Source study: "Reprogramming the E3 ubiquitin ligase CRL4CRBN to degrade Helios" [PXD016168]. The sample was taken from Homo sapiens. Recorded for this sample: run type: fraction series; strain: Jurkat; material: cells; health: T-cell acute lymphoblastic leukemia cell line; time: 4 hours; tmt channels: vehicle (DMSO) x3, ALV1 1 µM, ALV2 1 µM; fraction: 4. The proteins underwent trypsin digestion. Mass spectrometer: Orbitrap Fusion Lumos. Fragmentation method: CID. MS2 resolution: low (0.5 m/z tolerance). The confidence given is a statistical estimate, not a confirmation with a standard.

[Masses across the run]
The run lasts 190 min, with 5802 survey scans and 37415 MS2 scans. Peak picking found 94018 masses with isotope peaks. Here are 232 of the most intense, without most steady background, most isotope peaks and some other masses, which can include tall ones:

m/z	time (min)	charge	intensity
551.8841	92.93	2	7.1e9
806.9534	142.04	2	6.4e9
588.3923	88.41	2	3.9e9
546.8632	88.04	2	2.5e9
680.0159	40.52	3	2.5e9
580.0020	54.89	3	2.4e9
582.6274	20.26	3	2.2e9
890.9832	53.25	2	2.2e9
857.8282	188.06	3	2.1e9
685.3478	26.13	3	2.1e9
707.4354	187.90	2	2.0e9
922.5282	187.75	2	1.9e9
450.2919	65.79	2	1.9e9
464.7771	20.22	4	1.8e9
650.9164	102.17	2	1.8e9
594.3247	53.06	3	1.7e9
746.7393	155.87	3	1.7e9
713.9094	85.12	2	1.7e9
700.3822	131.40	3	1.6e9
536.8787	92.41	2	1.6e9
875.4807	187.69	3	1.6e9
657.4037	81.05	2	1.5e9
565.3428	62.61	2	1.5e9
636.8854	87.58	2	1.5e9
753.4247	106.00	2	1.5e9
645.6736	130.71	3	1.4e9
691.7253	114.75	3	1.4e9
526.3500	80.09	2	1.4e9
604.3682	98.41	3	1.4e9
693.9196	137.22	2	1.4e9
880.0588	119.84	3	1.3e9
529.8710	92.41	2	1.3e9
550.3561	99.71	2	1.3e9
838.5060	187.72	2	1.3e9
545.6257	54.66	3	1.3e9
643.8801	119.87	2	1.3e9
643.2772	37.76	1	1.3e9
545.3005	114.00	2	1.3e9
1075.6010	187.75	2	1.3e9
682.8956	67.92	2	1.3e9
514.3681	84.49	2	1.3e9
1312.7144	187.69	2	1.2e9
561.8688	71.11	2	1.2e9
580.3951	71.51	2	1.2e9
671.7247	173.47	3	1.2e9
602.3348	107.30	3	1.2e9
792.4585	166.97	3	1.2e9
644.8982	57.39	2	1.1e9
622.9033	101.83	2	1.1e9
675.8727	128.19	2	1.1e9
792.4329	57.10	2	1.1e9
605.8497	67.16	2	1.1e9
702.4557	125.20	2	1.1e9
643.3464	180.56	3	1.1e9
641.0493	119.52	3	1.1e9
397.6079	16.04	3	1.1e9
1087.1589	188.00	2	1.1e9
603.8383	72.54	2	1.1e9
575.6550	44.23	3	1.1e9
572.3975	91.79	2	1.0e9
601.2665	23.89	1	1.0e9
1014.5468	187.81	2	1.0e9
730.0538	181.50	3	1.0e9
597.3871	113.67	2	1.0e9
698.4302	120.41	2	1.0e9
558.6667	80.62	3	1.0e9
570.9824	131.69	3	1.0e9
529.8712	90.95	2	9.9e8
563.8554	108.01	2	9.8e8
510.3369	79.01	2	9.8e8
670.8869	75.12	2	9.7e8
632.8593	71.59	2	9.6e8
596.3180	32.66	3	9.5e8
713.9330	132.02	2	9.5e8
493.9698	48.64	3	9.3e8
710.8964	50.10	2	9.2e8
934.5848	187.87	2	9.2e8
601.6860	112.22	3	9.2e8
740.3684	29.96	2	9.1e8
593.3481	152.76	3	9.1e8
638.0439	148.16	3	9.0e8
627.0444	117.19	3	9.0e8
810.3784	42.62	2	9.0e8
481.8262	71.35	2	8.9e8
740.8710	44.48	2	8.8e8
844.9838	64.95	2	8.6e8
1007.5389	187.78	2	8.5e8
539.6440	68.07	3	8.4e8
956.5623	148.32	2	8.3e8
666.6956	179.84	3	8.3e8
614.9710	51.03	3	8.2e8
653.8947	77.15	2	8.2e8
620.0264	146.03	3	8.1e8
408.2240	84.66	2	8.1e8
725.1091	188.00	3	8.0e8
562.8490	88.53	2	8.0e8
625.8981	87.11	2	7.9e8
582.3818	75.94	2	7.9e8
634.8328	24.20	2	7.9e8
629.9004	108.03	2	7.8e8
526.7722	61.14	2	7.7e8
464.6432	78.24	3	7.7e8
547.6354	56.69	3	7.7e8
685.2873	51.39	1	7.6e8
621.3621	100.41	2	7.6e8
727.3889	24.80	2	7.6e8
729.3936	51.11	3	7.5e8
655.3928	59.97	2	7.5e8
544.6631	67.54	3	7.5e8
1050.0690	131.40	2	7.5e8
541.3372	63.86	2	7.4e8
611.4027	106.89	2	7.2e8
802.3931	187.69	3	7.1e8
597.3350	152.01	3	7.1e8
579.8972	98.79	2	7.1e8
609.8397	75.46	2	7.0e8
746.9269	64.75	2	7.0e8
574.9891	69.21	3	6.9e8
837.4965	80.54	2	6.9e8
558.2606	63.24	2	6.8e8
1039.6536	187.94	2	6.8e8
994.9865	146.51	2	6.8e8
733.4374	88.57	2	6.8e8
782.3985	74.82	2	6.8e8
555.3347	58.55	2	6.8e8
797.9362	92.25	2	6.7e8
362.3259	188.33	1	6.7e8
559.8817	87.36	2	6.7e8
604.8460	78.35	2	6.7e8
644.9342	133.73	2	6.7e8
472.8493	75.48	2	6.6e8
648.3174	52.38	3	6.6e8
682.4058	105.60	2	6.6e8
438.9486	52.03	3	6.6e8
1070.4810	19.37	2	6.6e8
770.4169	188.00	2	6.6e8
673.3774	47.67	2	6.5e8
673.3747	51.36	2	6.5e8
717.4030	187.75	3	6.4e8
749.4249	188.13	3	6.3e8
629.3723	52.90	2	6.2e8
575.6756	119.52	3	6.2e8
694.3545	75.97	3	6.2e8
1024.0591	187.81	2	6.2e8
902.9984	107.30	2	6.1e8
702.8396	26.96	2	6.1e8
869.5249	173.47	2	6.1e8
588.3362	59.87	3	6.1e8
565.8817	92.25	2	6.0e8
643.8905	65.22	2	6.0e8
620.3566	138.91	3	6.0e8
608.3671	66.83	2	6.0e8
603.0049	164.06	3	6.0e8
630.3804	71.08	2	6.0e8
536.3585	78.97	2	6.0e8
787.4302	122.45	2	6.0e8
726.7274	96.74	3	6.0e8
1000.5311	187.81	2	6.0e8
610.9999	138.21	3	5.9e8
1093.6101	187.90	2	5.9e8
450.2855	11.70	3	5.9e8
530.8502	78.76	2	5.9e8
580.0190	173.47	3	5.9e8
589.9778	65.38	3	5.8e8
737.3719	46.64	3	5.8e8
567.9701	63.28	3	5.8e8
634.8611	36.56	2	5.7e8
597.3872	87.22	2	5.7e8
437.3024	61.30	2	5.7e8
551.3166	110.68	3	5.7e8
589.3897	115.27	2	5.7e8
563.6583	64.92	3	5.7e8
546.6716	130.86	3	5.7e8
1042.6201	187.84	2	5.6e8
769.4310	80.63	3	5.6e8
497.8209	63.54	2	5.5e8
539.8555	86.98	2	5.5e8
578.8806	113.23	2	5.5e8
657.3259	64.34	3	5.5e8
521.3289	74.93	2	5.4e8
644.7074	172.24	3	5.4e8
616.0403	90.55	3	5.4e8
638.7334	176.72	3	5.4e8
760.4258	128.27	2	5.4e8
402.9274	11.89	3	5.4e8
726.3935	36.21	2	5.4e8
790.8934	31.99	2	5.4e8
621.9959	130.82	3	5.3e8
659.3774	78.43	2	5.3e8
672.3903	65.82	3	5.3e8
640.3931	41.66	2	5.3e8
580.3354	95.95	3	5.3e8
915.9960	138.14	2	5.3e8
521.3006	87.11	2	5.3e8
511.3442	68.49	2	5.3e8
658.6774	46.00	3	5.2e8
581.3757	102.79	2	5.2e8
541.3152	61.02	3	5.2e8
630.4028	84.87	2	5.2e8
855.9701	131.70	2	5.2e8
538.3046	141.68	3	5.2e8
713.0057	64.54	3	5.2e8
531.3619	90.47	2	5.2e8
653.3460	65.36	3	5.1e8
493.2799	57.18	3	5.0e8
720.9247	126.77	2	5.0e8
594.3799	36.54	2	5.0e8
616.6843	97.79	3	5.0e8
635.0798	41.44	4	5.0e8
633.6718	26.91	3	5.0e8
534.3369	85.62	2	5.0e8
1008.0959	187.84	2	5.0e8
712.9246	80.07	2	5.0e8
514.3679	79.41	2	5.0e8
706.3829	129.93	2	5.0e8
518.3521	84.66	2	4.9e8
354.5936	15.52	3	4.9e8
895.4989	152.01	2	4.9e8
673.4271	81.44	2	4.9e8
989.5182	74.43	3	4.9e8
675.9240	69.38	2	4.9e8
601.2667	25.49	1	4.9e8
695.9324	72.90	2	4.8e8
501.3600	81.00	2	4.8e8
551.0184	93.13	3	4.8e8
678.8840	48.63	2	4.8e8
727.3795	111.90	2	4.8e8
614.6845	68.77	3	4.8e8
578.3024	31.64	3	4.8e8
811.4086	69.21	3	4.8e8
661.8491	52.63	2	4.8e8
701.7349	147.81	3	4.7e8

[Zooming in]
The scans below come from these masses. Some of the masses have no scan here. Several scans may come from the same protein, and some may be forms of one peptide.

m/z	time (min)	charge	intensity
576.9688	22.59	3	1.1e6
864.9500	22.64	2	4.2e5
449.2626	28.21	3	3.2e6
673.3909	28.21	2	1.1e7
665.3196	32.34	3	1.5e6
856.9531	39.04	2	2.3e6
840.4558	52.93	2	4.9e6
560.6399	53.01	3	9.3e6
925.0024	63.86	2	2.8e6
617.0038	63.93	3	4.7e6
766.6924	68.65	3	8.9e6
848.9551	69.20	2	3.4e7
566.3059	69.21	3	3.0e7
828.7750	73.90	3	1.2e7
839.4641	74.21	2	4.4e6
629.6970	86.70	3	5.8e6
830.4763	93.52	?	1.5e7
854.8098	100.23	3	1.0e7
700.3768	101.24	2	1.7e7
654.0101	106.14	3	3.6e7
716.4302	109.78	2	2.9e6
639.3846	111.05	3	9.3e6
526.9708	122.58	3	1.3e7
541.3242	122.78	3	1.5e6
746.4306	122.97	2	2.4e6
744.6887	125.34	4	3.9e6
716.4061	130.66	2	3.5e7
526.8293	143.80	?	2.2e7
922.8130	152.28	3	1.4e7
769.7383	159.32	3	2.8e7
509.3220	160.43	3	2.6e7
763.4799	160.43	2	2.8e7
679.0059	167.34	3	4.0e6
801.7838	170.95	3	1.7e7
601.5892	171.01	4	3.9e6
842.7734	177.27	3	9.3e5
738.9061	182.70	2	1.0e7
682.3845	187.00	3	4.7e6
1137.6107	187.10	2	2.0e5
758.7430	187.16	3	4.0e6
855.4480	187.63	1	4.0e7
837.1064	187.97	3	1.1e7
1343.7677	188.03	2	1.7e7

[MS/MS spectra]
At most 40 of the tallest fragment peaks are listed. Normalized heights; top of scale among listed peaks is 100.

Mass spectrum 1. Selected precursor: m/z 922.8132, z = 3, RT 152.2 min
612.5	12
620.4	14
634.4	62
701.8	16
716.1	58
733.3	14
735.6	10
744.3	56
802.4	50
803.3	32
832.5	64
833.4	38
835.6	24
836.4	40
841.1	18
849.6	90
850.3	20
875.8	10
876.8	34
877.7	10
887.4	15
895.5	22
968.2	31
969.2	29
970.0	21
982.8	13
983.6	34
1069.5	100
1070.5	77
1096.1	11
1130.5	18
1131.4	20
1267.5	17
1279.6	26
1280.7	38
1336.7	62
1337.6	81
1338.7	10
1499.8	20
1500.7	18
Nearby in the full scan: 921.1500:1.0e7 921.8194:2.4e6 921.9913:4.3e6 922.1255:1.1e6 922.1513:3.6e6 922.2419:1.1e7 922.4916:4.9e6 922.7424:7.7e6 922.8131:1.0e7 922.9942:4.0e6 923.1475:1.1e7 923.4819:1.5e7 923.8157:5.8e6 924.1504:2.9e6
Best match: [TMT6plex]-EC[Carbamidomethyl]TIVPSNHYGPIPGIPVGSTWR
Certainty: strong
Labelled peaks:
1069.5	y10
849.6	b13++
1070.5	y10 isotope
832.5	b5
1336.7	y13
634.4	b9++
716.1	b10++
744.3	b11++
802.4	y7
833.4	b5 isotope
803.3	y7 isotope
968.2	y18++
1279.6	y12
1499.8	y14
1500.7	y14 isotope
1130.5	b8
1267.5	b9
733.3	b4
982.8	b16++
875.8	y16++

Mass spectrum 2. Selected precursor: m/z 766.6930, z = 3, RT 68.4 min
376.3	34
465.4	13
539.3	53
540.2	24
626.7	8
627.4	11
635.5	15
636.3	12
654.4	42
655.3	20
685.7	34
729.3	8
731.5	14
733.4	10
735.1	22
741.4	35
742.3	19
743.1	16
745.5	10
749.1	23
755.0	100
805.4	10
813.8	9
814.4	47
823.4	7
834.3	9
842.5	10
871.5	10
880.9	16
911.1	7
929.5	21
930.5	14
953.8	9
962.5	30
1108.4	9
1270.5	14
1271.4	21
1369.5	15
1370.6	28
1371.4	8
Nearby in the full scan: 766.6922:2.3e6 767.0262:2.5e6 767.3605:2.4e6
Best match: EGGIDYQAGDTYVSTSDYK[TMT6plex]
Certainty: very strong
Labelled peaks:
539.3	y2
654.4	y3
741.4	y4
376.3	y1
685.7	b13++
540.2	y2 isotope
929.5	y6
655.3	y3 isotope
742.3	y4 isotope
1369.5	b13
1270.5	b12
930.5	y6 isotope
465.4	y6++
842.5	y5
871.5	b17-H2O++
813.8	b16-H2O++
834.3	b8
626.7	b12-H2O++

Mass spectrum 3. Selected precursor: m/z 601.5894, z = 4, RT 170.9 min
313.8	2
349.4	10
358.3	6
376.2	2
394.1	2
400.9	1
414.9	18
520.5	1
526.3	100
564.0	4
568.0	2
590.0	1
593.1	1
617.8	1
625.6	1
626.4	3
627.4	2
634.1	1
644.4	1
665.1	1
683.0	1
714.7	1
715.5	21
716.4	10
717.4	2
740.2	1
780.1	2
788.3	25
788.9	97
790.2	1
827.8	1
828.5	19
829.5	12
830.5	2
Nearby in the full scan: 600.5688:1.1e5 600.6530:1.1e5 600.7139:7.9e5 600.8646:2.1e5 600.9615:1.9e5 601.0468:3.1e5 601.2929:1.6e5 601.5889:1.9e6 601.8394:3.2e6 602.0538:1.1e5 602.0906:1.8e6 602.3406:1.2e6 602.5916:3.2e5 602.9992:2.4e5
Best match: [TMT6plex]-SILTAIPNDDPYFHITK[TMT6plex]
Certainty: very strong
Labelled peaks:
526.3	y11+++
788.3	y11++
715.5	b5
828.5	b6
414.9	b6++
829.5	b6 isotope
716.4	b5 isotope
564.0	y12+++

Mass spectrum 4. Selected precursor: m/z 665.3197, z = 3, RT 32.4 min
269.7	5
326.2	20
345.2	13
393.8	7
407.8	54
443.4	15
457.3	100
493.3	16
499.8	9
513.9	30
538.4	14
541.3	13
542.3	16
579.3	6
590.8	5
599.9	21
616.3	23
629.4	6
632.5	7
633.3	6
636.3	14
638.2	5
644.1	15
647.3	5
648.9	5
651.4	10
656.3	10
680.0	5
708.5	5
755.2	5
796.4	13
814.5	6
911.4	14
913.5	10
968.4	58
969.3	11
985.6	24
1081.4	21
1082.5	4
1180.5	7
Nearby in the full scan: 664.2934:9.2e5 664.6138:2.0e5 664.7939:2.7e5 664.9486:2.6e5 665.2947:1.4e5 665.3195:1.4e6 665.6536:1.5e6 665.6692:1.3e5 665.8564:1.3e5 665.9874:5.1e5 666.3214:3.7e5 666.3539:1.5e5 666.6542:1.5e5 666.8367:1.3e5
Best match: [TMT6plex]-NGHIYVIGDC[Carbamidomethyl]GGAM[Oxidation]ER
Certainty: very strong
Labelled peaks:
457.3	b6++
968.4	y9
407.8	b5++
513.9	b7++
1081.4	y10
599.9	b9++
326.2	b4++
542.3	b8++
636.3	y6
911.4	y8
538.4	b3
796.4	y7
541.3	y10++
969.3	y9 isotope
913.5	b6
651.4	b4
1180.5	y11
814.5	b5
579.3	y5
708.5	b11++
680.0	b10++
269.7	b3++
1082.5	y10 isotope

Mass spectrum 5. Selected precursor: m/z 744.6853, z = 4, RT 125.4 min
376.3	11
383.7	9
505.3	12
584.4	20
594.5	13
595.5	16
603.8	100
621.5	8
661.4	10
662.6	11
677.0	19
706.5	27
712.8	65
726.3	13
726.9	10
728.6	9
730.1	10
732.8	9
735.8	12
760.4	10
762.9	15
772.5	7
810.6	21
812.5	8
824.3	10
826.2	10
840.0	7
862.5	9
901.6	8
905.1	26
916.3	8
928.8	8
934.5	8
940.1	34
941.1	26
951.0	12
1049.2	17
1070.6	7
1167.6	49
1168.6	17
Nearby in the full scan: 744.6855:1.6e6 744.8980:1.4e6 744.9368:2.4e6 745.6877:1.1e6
Best match: [TMT6plex]-GRPPELPVNYVK[TMT6plex]PPNVVNITSAR
Certainty: very strong
Labelled peaks:
603.8	b12+++
1167.6	y11
706.5	b15+++
905.1	b12++
810.6	b18+++
584.4	y11++
677.0	b10++
1168.6	y11 isotope
1049.2	y17++
595.5	b9++
762.9	y12++
726.3	b11++
951.0	y15++
760.4	y7
661.4	y6
862.5	b6-NH3
383.7	b5++
812.5	y13++
772.5	b17+++
1070.6	y10

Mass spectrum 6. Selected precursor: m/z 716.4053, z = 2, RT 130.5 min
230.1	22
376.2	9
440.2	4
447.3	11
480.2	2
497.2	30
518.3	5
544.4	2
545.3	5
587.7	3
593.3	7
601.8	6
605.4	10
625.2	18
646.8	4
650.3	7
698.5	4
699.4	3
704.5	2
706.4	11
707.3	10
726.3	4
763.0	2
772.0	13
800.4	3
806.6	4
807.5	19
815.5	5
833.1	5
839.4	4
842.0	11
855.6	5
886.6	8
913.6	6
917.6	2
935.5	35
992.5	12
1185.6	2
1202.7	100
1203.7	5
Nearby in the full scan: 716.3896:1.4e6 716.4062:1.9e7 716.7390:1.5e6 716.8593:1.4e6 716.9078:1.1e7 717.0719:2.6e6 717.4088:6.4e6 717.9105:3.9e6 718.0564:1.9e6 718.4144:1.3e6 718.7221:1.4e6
Best match: [TMT6plex]-SYILTQGPLPN
Certainty: very strong
Labelled peaks:
1202.7	b9
935.5	b6
497.2	y5
230.1	y2
807.5	b5
625.2	y6
992.5	b7
706.4	b4
593.3	b3
1203.7	b9 isotope
726.3	y7
440.2	y4
839.4	y8
1185.6	b9-NH3
917.6	b6-H2O

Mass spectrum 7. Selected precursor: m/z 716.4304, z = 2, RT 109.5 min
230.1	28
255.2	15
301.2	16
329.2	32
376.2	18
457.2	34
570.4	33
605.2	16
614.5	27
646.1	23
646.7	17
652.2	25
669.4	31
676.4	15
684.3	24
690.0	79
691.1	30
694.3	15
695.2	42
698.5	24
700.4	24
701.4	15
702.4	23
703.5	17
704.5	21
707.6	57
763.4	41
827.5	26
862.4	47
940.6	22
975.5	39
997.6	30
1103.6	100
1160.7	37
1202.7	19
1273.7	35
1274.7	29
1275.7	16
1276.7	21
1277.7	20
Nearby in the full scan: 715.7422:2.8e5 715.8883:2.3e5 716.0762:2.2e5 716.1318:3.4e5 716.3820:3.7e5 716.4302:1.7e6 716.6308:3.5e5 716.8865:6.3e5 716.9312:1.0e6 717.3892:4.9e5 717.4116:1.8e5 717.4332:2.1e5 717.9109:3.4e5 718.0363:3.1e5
Best match: [TMT6plex]-VQIVSAIGYPR
Certainty: very strong
Labelled peaks:
1103.6	y10
707.6	precursor-H2O++
862.4	y8
763.4	y7
975.5	y9
1160.7	b9
457.2	b2
570.4	b3
329.2	b1
669.4	b4
997.6	b8
827.5	b6
940.6	b7
605.2	y5
301.2	a1
255.2	y2-NH3
676.4	y6

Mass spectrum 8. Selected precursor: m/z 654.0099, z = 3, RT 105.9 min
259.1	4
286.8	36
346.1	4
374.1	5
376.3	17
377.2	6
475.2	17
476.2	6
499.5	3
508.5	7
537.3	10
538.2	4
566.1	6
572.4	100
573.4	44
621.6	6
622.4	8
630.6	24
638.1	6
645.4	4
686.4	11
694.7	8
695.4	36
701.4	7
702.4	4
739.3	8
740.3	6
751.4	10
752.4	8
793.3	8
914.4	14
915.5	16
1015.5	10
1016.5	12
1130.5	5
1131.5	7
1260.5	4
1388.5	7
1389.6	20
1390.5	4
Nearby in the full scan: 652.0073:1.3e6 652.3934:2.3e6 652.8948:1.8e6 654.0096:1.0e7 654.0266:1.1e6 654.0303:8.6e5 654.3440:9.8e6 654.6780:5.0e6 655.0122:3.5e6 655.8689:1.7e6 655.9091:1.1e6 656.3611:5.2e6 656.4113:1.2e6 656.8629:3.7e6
Best match: [TMT6plex]-C[Carbamidomethyl]FITYTDEEPVK[TMT6plex]
Certainty: very strong
Labelled peaks:
572.4	y3
573.4	y3 isotope
286.8	y3++
630.6	b8++
376.3	y1
475.2	y2
914.4	b5
1015.5	b6
751.4	b4
537.3	b2
694.7	b9++
622.4	a3
508.5	b6++
1388.5	b9
701.4	y4
476.2	y2 isotope
377.2	y1 isotope
1130.5	b7
538.2	b2 isotope

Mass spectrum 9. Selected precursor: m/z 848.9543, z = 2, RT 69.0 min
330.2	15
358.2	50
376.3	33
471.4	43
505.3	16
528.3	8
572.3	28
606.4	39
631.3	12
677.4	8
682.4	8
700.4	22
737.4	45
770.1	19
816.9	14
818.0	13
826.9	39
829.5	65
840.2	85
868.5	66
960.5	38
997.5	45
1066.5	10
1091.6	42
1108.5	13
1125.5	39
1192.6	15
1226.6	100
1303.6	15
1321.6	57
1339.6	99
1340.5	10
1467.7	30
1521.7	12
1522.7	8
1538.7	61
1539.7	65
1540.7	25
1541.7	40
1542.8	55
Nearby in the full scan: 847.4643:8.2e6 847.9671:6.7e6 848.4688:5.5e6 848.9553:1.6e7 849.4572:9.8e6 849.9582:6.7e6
Best match: [TMT6plex]-QLTQEMMTEK[TMT6plex]
Certainty: very strong
Labelled peaks:
1226.6	y8
1339.6	y9
840.2	precursor-H2O++
868.5	y5
829.5	b5
1321.6	b9
358.2	b1
997.5	y6
737.4	y4
471.4	b2
1091.6	b7
606.4	y3
1125.5	y7
960.5	b6
376.3	y1
572.3	b3
700.4	b4
505.3	y2
1303.6	b9-H2O
330.2	a1
1192.6	b8
1108.5	y7-NH3
1340.5	y9 isotope
682.4	b4-H2O

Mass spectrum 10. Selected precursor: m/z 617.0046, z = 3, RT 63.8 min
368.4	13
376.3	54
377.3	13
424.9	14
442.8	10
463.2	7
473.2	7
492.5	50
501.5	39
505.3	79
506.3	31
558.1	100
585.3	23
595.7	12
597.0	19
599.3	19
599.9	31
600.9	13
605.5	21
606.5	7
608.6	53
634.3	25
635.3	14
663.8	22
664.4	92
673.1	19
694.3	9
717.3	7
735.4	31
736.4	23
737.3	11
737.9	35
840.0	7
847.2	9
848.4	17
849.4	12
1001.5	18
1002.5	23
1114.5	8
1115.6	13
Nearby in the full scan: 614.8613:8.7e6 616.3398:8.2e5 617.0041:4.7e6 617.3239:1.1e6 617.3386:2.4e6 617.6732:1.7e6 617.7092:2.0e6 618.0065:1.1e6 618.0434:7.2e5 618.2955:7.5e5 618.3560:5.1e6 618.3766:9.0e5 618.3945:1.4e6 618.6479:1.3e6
Best match: [TMT6plex]-DNLNESVITEEK[TMT6plex]
Certainty: strong
Labelled peaks:
558.1	b8++
505.3	y2
376.3	y1
608.6	b9++
492.5	b7-H2O++
501.5	b7++
506.3	y2 isotope
735.4	y4
634.3	y3
663.8	b10-H2O++
599.3	b9-H2O++
673.1	b10++
1001.5	b7
848.4	y5
424.9	y5++
377.3	y1 isotope
368.4	y4++
442.8	b6-H2O++
1114.5	b8
717.3	y4-H2O

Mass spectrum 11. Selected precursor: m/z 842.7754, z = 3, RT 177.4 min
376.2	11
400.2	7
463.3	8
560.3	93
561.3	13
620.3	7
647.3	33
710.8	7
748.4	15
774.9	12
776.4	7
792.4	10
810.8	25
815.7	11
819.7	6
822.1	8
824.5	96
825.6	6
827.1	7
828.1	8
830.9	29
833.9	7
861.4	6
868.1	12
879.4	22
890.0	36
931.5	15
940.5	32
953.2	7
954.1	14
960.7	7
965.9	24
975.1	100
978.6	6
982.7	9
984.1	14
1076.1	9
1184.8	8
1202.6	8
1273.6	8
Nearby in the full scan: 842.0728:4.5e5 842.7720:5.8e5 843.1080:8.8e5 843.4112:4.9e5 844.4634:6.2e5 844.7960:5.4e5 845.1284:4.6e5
Best match: [TMT6plex]-VAPADGFSDLAM[Oxidation]QVMTSPSK[TMT6plex]
Certainty: very strong
Labelled peaks:
975.1	b17-H2O++
824.5	b14++
560.3	y3
890.0	b15++
647.3	y4
940.5	b16++
879.4	y6
931.5	b16-H2O++
748.4	y5
984.1	b17++
561.3	y3 isotope
774.9	b13++
376.2	y1
1076.1	b19++
1202.6	b10
1273.6	b11
463.3	y2
400.2	b2
978.6	y7
861.4	y6-H2O

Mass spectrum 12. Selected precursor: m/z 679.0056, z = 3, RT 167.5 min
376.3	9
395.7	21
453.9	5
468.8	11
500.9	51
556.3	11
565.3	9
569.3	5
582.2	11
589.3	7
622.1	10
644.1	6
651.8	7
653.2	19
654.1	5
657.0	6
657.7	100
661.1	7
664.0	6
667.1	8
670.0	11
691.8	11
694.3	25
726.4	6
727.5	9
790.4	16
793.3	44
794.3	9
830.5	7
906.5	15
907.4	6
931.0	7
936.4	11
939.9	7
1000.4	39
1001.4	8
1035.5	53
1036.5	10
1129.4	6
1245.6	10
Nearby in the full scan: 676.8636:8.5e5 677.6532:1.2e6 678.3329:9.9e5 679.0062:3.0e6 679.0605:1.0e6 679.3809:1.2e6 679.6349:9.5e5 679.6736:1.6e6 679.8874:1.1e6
Best match: [TMT6plex]-GMFEVLEPLHAMM[Oxidation]ER
Certainty: weak
Other possibilities: [TMT6plex]-GMFEVLEPLHAM[Oxidation]MER - weak
Labelled peaks, taking the likeliest candidate:
1035.5	b7
500.9	y8++
793.3	b5 or b12++
1000.4	y8
694.3	b4
395.7	y6++
653.2	y5
790.4	y6
906.5	b6
556.3	y9-H2O++
582.2	y4
691.8	b10++
1245.6	b9
1036.5	b7 isotope
622.1	y10++
727.5	b11++
565.3	y9++ or b3
1001.4	y8 isotope
931.0	b14++
1129.4	y9
907.4	b6 isotope
654.1	y5 isotope

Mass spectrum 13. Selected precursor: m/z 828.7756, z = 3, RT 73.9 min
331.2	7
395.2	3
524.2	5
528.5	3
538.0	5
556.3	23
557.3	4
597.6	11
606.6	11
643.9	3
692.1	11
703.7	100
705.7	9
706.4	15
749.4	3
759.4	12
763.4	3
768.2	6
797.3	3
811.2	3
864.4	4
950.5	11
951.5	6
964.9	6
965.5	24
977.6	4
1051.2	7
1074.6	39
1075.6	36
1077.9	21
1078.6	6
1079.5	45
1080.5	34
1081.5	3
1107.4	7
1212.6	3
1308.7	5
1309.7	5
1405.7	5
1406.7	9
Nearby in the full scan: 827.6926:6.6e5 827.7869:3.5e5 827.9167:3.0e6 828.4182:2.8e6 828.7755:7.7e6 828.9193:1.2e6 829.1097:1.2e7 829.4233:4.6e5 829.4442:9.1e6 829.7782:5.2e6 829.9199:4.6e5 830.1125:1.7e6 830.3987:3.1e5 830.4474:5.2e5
Best match: [TMT6plex]-TPQPPAEEPPHPLTYSQLPR
Certainty: very strong
Labelled peaks:
703.7	y12++
1079.5	b8
1074.6	y9
1080.5	b8 isotope
965.5	y17++
556.3	b3
1077.9	y19++
606.6	y10++
950.5	b7
597.6	y10-H2O++
705.7	b11++
331.2	b1
768.2	y13++
951.5	b7 isotope
1308.7	y11
1405.7	y12
557.3	b3 isotope
864.4	y7
763.4	y6
811.2	b13++

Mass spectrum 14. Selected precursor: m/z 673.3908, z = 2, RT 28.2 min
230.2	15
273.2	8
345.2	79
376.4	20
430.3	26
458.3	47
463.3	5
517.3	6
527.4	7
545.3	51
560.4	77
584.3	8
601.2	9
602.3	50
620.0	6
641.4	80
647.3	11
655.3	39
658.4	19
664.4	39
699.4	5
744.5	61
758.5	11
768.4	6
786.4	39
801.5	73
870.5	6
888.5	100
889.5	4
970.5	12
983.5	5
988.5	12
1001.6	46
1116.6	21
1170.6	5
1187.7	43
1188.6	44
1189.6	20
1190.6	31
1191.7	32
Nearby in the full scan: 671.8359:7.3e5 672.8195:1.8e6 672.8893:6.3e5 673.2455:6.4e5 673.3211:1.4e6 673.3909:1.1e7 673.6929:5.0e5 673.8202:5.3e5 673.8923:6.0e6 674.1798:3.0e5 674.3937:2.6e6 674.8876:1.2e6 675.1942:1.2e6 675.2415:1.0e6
Best match: [TMT6plex]-DISGPSPSK[TMT6plex]
Certainty: very strong
Labelled peaks:
888.5	y7
345.2	b1
560.4	y3
801.5	y6
744.5	y5
545.3	b3
602.3	b4
458.3	b2
1001.6	y8
786.4	b6
664.4	precursor-H2O++
430.3	a2
376.4	y1
970.5	b8
758.5	a6
647.3	y4
584.3	b4-H2O
527.4	b3-H2O
517.3	a3
870.5	y7-H2O
768.4	b6-H2O
699.4	b5
463.3	y2
983.5	y8-H2O
889.5	y7 isotope

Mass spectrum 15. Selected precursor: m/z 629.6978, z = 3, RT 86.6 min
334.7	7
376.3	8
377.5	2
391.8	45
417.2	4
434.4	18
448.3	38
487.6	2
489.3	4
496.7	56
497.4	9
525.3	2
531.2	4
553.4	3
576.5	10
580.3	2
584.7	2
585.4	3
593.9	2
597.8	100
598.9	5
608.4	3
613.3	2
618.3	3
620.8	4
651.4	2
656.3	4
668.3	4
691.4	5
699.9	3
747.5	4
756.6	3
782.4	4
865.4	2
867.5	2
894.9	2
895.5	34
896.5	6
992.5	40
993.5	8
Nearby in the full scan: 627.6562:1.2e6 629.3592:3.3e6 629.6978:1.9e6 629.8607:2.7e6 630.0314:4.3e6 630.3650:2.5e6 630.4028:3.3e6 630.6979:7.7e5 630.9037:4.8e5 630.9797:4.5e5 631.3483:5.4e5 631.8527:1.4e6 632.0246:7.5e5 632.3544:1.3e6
Best match: [TMT6plex]-TTVHNIPGFDSIK[TMT6plex]
Certainty: very strong
Labelled peaks:
496.7	y7++ or b7++
391.8	b5++
992.5	y7 or b7
448.3	y6++ or b6++
895.5	y6 or b6
576.5	y3
376.3	y1
334.7	b4++
691.4	y4
656.3	b10++
531.2	b3
782.4	b5
747.5	b12-H2O++
668.3	b4
489.3	y2
756.6	b12++
699.9	b11++
553.4	y8++

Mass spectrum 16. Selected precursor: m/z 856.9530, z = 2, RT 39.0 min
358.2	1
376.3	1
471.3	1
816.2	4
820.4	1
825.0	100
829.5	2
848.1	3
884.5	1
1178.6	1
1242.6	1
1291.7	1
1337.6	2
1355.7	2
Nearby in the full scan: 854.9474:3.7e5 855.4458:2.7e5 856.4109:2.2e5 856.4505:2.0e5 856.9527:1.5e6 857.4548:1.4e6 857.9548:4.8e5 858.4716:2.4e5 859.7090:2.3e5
Best match: [TMT6plex]-QLTQEM[Oxidation]MTEK[TMT6plex]
Certainty: weak
Other possibilities: [TMT6plex]-QLTQEMM[Oxidation]TEK[TMT6plex] - weak
Labelled peaks, taking the likeliest candidate:
848.1	precursor-H2O++
829.5	b5
376.3	y1
471.3	b2

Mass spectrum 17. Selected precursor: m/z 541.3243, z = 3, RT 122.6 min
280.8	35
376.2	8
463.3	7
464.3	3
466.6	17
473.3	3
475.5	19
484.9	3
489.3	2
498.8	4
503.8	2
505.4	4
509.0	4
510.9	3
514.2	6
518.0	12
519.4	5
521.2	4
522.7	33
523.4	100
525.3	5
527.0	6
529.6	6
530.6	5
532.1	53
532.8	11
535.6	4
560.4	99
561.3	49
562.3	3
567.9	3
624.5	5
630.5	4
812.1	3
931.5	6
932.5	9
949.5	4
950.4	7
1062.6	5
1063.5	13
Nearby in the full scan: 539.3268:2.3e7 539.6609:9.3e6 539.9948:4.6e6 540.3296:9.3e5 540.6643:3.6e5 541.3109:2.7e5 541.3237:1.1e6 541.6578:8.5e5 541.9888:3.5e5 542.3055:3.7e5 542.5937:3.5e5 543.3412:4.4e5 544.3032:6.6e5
Best match: [TMT6plex]-YLELNSLPSK[TMT6plex]
Certainty: strong
Labelled peaks:
560.4	y3
532.1	b7++
561.3	y3 isotope
280.8	y3++
522.7	b7-H2O++
475.5	b6++
466.6	b6-H2O++ or b6-NH3++
932.5	b6-NH3
376.2	y1
463.3	y2
931.5	b6-H2O
1062.6	b7
949.5	b6
464.3	y2 isotope

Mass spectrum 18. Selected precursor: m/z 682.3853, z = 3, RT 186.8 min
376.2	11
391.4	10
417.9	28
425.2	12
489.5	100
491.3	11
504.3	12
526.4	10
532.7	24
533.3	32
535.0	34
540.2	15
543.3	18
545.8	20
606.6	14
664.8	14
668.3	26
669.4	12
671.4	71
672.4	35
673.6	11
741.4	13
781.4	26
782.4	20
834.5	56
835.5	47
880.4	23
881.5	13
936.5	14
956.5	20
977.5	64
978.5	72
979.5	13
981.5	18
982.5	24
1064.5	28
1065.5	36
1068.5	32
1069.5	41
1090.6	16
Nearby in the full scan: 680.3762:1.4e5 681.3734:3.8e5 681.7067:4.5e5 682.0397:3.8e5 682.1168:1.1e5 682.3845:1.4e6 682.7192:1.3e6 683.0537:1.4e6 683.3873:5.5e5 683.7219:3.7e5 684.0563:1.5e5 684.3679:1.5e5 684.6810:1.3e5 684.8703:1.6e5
Best match: [TMT6plex]-SLIQYFSPVIQDHLR
Certainty: very strong
Labelled peaks:
489.5	y8++
671.4	b4
977.5	y8
834.5	b5
672.4	b4 isotope
535.0	b7++
1068.5	b7
417.9	b5++
1064.5	y9
668.3	y5
781.4	y6
532.7	y9++
880.4	y7
981.5	b6
543.3	b3
540.2	y4
606.6	y10++
881.5	y7 isotope
669.4	y5 isotope
425.2	y3
391.4	y6++

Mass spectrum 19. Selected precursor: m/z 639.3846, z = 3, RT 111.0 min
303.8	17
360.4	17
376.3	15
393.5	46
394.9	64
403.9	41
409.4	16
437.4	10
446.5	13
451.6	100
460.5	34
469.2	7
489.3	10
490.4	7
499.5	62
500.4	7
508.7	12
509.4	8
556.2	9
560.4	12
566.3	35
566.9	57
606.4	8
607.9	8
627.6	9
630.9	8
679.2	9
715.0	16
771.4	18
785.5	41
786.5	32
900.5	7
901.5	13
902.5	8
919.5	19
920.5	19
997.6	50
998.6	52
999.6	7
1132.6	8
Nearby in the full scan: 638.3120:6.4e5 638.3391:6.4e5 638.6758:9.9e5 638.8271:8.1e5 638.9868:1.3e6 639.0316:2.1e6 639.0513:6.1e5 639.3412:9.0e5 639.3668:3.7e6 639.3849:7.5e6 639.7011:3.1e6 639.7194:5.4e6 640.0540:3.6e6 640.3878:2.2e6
Best match: [TMT6plex]-APAHLSLPDPQALK[TMT6plex]
Certainty: very strong
Labelled peaks:
499.5	y7++
998.6	b8-H2O
997.6	y7
393.5	y5++
785.5	y5
403.9	b6++
566.3	b9++
460.5	b7++
919.5	b7
771.4	b13++
360.4	b5++
303.8	b4++
376.3	y1
901.5	b7-H2O
508.7	b8++
560.4	y3
489.3	y2
556.2	y8++
679.2	b11++
606.4	b4
902.5	b7-H2O isotope
469.2	b3
900.5	y6
999.6	b8-H2O isotope

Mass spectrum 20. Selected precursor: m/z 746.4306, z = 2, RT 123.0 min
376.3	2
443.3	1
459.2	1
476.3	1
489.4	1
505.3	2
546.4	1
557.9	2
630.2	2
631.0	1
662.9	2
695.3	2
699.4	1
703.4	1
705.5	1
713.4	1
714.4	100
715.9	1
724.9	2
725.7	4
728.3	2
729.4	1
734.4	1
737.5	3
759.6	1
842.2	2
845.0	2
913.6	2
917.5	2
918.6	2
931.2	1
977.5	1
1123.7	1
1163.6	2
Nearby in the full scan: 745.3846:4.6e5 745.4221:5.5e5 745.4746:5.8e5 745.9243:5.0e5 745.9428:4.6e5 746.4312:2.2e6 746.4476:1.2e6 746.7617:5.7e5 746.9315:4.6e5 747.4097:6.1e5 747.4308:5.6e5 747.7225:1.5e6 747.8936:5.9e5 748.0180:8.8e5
Best match: [TMT6plex]-AAVM[Oxidation]ATLLFPGR
Certainty: weak
Labelled peaks:
737.5	precursor-H2O++

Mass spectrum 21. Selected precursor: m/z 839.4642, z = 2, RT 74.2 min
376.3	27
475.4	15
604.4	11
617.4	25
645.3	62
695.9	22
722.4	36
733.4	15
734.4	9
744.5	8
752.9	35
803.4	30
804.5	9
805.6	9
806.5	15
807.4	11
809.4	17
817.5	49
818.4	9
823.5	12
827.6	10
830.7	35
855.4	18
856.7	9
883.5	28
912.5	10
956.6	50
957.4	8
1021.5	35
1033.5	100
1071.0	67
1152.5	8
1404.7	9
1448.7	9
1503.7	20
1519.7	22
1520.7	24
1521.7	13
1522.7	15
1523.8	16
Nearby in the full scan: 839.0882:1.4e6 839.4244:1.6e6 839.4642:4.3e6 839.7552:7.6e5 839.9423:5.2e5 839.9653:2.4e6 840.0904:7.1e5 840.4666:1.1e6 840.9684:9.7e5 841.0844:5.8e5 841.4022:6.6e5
Best match: [Acetyl]-MNK[TMT6plex]PITPSTYVR
Certainty: very strong
Labelled peaks:
1033.5	y9
645.3	b3
956.6	b6
722.4	y6
752.9	y11++
830.7	precursor-H2O++
617.4	a3
695.9	y10++
1503.7	b11
855.4	b5
806.5	y7-NH3
823.5	y7
1404.7	b10
957.4	b6 isotope

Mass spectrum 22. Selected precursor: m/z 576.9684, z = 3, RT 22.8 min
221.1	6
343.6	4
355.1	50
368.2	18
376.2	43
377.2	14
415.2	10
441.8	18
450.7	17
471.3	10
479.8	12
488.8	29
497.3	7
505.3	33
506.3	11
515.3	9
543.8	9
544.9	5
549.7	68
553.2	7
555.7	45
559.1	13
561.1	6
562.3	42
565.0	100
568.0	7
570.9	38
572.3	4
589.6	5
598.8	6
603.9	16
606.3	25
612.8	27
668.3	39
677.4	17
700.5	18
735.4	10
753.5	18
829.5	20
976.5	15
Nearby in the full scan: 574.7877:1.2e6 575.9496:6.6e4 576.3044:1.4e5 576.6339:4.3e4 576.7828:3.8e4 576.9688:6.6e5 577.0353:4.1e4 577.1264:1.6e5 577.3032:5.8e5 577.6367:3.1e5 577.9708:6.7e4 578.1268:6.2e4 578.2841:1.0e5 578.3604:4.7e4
Compared with scan 9, this peptide measures about 31.99 Da heavier. The peaks in common include that scan's b2, b3, b4, b5, y1, y2 and y3.
Best match: [TMT6plex]-QLTQEM[Oxidation]M[Oxidation]TEK[TMT6plex]
Certainty: very strong
Labelled peaks:
376.2	y1
562.3	b7++
668.3	b9-H2O++
505.3	y2
488.8	b6++
612.8	b8++
606.3	y3
829.5	b5
753.5	y4
441.8	y5-H2O++
700.5	b4
677.4	b9++ or y9-H2O++
450.7	y5++
603.9	b8-H2O++
976.5	b6
377.2	y1 isotope
479.8	b6-H2O++
506.3	y2 isotope
471.3	b2
735.4	y4-H2O
415.2	b5++
515.3	y6++
553.2	b7-H2O++
572.3	b3

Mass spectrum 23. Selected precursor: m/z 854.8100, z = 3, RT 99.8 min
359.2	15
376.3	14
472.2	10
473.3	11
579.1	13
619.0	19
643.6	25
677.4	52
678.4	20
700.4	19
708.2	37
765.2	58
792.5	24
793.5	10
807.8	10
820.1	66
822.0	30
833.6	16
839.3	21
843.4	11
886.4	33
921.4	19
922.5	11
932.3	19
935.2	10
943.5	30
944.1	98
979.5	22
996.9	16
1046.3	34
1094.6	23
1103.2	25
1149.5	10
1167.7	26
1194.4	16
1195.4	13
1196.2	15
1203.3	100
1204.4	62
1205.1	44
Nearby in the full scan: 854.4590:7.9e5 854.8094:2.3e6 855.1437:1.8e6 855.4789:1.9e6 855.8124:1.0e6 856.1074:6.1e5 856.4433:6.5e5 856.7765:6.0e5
Best match: [TMT6plex]-EIVEVK[TMT6plex]EENIEDATEK[TMT6plex]
Certainty: very strong
Labelled peaks:
765.2	b9++
677.4	y4
708.2	b8++
1046.3	y14++
886.4	b11++
943.5	b12++
643.6	b7++
792.5	y5
979.5	b13++
678.4	y4 isotope
700.4	b4
921.4	y6
932.3	y12++
996.9	y13++
359.2	b1
376.3	y1
579.1	b6++
922.5	y6 isotope
472.2	b2
793.5	y5 isotope

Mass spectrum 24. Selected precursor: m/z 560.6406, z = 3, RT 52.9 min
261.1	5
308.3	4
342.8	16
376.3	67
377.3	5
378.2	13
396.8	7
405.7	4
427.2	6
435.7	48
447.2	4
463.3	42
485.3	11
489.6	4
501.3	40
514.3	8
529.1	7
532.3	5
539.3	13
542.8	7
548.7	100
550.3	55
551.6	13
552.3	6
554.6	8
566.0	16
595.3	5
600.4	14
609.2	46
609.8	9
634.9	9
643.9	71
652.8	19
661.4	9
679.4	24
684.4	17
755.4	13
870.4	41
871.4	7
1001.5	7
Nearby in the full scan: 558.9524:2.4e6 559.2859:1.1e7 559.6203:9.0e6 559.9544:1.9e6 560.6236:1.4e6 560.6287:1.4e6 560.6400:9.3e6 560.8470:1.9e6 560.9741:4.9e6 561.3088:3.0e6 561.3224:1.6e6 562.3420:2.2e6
Best match: [TMT6plex]-LAAAQADMESSK[TMT6plex]
Certainty: very strong
Labelled peaks:
643.9	b11-H2O++
376.3	y1
550.3	y3
435.7	b7++
609.2	b10++
463.3	y2
870.4	b7
501.3	b8++
679.4	y4
652.8	b11++
684.4	b5
566.0	b9++
342.8	b5++
600.4	b10-H2O++
378.2	b6++
755.4	b6
485.3	b3
661.4	y4-H2O
871.4	b7 isotope
1001.5	b8
377.3	y1 isotope
532.3	y3-H2O
405.7	y5++

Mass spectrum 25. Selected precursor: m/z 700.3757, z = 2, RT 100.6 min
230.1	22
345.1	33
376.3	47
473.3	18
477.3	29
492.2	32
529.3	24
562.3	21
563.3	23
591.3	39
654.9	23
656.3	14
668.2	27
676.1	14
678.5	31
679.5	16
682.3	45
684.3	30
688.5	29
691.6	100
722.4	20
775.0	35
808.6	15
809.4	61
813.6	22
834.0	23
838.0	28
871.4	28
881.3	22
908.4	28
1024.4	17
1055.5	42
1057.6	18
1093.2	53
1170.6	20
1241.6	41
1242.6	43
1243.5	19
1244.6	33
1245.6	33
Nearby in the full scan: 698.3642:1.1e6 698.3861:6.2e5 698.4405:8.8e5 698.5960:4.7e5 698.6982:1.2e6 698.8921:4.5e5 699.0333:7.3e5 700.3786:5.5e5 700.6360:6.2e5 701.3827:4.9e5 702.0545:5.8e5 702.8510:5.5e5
Best match: [TMT6plex]-DFVSC[Carbamidomethyl]WK[TMT6plex]
Certainty: very strong
Labelled peaks:
691.6	precursor-H2O++
809.4	y4
376.3	y1
1055.5	y6
591.3	b3
345.1	b1
492.2	b2
678.5	b4
908.4	y5
563.3	a3
562.3	y2
722.4	y3
1024.4	b6
679.5	b4 isotope

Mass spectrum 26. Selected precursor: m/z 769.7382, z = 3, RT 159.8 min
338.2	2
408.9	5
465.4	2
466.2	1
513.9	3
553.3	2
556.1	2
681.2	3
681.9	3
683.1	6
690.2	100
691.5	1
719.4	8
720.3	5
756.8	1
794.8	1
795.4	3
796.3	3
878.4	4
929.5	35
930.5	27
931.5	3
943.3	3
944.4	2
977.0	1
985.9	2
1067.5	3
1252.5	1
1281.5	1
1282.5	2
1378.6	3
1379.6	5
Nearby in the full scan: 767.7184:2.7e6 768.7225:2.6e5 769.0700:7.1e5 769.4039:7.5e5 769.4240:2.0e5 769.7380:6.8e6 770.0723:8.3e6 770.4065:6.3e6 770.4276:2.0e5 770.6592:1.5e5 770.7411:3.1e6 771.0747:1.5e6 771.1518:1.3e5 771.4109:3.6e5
Best match: [TMT6plex]-PATGYPLPPQIFNESQYR
Certainty: very strong
Labelled peaks:
690.2	y11++
929.5	b7
930.5	b7 isotope
719.4	b5
683.1	b11++
1378.6	y11
943.3	y7
338.2	y2
553.3	y4
944.4	y7 isotope
1281.5	y10

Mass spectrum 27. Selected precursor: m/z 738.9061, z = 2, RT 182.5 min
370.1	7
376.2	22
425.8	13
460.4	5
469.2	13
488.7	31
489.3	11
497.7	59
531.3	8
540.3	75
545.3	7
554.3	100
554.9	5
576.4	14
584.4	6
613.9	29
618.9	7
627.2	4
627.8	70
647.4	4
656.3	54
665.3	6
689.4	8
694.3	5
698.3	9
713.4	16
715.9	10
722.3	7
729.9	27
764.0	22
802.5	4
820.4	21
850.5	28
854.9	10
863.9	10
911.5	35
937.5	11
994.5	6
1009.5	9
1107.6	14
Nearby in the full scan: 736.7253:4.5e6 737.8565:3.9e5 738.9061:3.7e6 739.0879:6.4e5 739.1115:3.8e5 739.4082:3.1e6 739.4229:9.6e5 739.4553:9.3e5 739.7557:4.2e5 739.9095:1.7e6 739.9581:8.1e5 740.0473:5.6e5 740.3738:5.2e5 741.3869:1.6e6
Best match: [TMT6plex]-LLQEHSGIFGF
Certainty: very strong
Labelled peaks:
554.3	b8++
540.3	y5
627.8	b9++
497.7	b7++
656.3	b10++
850.5	b5
729.9	precursor-H2O++
713.4	b4
1107.6	b8
469.2	b6++
425.8	b5++
937.5	b6
370.1	y3
584.4	b3
994.5	b7
627.2	y6

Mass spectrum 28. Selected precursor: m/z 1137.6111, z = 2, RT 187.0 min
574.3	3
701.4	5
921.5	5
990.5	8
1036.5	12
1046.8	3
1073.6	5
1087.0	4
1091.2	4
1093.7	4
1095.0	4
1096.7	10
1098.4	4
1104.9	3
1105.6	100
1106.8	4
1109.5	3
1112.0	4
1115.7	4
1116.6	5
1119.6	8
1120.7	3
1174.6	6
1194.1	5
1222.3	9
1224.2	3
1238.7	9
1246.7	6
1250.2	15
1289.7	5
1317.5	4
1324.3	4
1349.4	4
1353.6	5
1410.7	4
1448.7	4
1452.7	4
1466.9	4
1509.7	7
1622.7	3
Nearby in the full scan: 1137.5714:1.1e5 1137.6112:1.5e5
Best match: [TMT6plex]-SGTFSLVDTC[Carbamidomethyl]LVLM[Oxidation]EK[TMT6plex]
Certainty: strong
Labelled peaks:
1036.5	b8
1238.7	y8
1509.7	b12
1353.6	y9
921.5	b7
1452.7	y10
1410.7	b11
1109.5	a9

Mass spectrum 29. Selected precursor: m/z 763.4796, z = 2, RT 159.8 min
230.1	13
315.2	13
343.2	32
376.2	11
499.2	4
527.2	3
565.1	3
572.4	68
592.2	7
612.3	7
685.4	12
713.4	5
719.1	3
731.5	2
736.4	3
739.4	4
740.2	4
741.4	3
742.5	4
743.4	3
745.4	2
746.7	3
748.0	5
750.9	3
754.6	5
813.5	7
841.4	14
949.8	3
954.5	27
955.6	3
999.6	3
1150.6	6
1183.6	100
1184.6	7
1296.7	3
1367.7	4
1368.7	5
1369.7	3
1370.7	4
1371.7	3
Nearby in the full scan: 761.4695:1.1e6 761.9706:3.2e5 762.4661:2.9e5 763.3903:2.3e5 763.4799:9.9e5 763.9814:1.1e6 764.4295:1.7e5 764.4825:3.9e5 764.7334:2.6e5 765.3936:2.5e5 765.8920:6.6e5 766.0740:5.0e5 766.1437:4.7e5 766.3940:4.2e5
Best match: [TMT6plex]-IPSWQIPVK[TMT6plex]
Certainty: very strong
Labelled peaks:
1183.6	y8
572.4	y3
343.2	b1
954.5	b6
841.4	b5
315.2	a1
685.4	y4
376.2	y1
1184.6	y8 isotope
592.2	y8++
813.5	y5
1150.6	b8
754.6	precursor-H2O++
713.4	b4
499.2	a3
999.6	y6
955.6	b6 isotope
527.2	b3

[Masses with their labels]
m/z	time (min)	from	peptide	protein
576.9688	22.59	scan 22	[TMT6plex]-QLTQEM[Oxidation]M[Oxidation]TEK[TMT6plex]	KTN1
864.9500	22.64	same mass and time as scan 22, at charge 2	[TMT6plex]-QLTQEM[Oxidation]M[Oxidation]TEK[TMT6plex]	KTN1
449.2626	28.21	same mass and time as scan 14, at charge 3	[TMT6plex]-DISGPSPSK[TMT6plex]	APIP
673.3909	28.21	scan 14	[TMT6plex]-DISGPSPSK[TMT6plex]	APIP
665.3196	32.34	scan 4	[TMT6plex]-NGHIYVIGDC[Carbamidomethyl]GGAM[Oxidation]ER	ZNFX1
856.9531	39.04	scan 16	[TMT6plex]-QLTQEM[Oxidation]MTEK[TMT6plex] (site uncertain)	KTN1
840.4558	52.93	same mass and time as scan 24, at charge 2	[TMT6plex]-LAAAQADMESSK[TMT6plex]	GUK1
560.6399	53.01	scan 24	[TMT6plex]-LAAAQADMESSK[TMT6plex]	GUK1
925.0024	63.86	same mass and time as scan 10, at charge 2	[TMT6plex]-DNLNESVITEEK[TMT6plex]	DNAAF2
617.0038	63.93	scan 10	[TMT6plex]-DNLNESVITEEK[TMT6plex]	DNAAF2
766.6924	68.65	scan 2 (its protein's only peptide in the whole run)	EGGIDYQAGDTYVSTSDYK[TMT6plex]	CDK13 (rests on one peptide)
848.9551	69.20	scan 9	[TMT6plex]-QLTQEMMTEK[TMT6plex]	KTN1
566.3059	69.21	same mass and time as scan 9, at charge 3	[TMT6plex]-QLTQEMMTEK[TMT6plex]	KTN1
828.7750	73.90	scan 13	[TMT6plex]-TPQPPAEEPPHPLTYSQLPR	CASKIN2
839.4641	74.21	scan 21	[Acetyl]-MNK[TMT6plex]PITPSTYVR	IRAK4
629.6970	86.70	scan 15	[TMT6plex]-TTVHNIPGFDSIK[TMT6plex]	DNAAF2
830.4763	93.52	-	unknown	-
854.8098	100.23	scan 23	[TMT6plex]-EIVEVK[TMT6plex]EENIEDATEK[TMT6plex]	HMGN5
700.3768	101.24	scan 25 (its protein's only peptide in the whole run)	[TMT6plex]-DFVSC[Carbamidomethyl]WK[TMT6plex]	APOBEC3D (rests on one peptide)
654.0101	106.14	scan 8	[TMT6plex]-C[Carbamidomethyl]FITYTDEEPVK[TMT6plex]	HNRNPDL
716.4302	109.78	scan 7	[TMT6plex]-VQIVSAIGYPR	ZNFX1
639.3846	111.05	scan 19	[TMT6plex]-APAHLSLPDPQALK[TMT6plex]	GRN
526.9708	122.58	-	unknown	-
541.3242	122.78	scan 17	[TMT6plex]-YLELNSLPSK[TMT6plex]	SPG11
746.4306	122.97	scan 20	[TMT6plex]-AAVM[Oxidation]ATLLFPGR (uncertain)	APIP, if the peptide is right
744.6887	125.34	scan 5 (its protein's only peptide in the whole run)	[TMT6plex]-GRPPELPVNYVK[TMT6plex]PPNVVNITSAR	BRWD3 (rests on one peptide)
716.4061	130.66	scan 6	[TMT6plex]-SYILTQGPLPN	PTPN2 (or a close relative)
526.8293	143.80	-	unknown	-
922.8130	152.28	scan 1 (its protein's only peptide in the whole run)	[TMT6plex]-EC[Carbamidomethyl]TIVPSNHYGPIPGIPVGSTWR	UHRF2 (rests on one peptide)
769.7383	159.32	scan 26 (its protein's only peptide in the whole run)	[TMT6plex]-PATGYPLPPQIFNESQYR	SH3BGRL (rests on one peptide)
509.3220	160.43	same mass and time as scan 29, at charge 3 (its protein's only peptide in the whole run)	[TMT6plex]-IPSWQIPVK[TMT6plex]	PEX14 (rests on one peptide)
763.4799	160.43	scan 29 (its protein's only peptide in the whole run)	[TMT6plex]-IPSWQIPVK[TMT6plex]	PEX14 (rests on one peptide)
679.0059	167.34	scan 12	[TMT6plex]-GMFEVLEPLHAMM[Oxidation]ER (site uncertain)	MTOR
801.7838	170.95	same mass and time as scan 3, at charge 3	[TMT6plex]-SILTAIPNDDPYFHITK[TMT6plex]	COG8
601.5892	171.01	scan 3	[TMT6plex]-SILTAIPNDDPYFHITK[TMT6plex]	COG8
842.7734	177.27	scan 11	[TMT6plex]-VAPADGFSDLAM[Oxidation]QVMTSPSK[TMT6plex]	GLG1
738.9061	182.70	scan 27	[TMT6plex]-LLQEHSGIFGF	GUK1
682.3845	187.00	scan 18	[TMT6plex]-SLIQYFSPVIQDHLR	SPG11
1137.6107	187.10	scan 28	[TMT6plex]-SGTFSLVDTC[Carbamidomethyl]LVLM[Oxidation]EK[TMT6plex]	PTPN2
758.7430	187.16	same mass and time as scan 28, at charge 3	[TMT6plex]-SGTFSLVDTC[Carbamidomethyl]LVLM[Oxidation]EK[TMT6plex]	PTPN2
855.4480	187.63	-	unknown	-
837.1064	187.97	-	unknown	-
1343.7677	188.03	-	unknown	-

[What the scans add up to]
- Scans 4 and 7: 2 peptides of NFX1-type zinc finger-containing protein 1 (ZNFX1, Q9P2E3). These scans cover residues 1833-1843 and 1851-1866 of its 1918 residues.
- Scans 6 and 28: 2 peptides of Tyrosine-protein phosphatase non-receptor type 2 (PTPN2, P17706). These scans cover residues 82-92 and 223-238 of its 415 residues. 1 of the peptides could also come from a close relative.
- Scans 10 and 15: 2 peptides of Protein kintoun (DNAAF2, Q9NVR5). These scans cover residues 768-779 and 793-805 of its 837 residues.
- Scans 17 and 18: 2 peptides of Spatacsin (SPG11, Q96JI7). These scans cover residues 1390-1404 and 1854-1863 of its 2443 residues.
- Scans 24 and 27: 2 peptides of Guanylate kinase (GUK1, Q16774). These scans cover residues 24-34 and 149-160 of its 197 residues.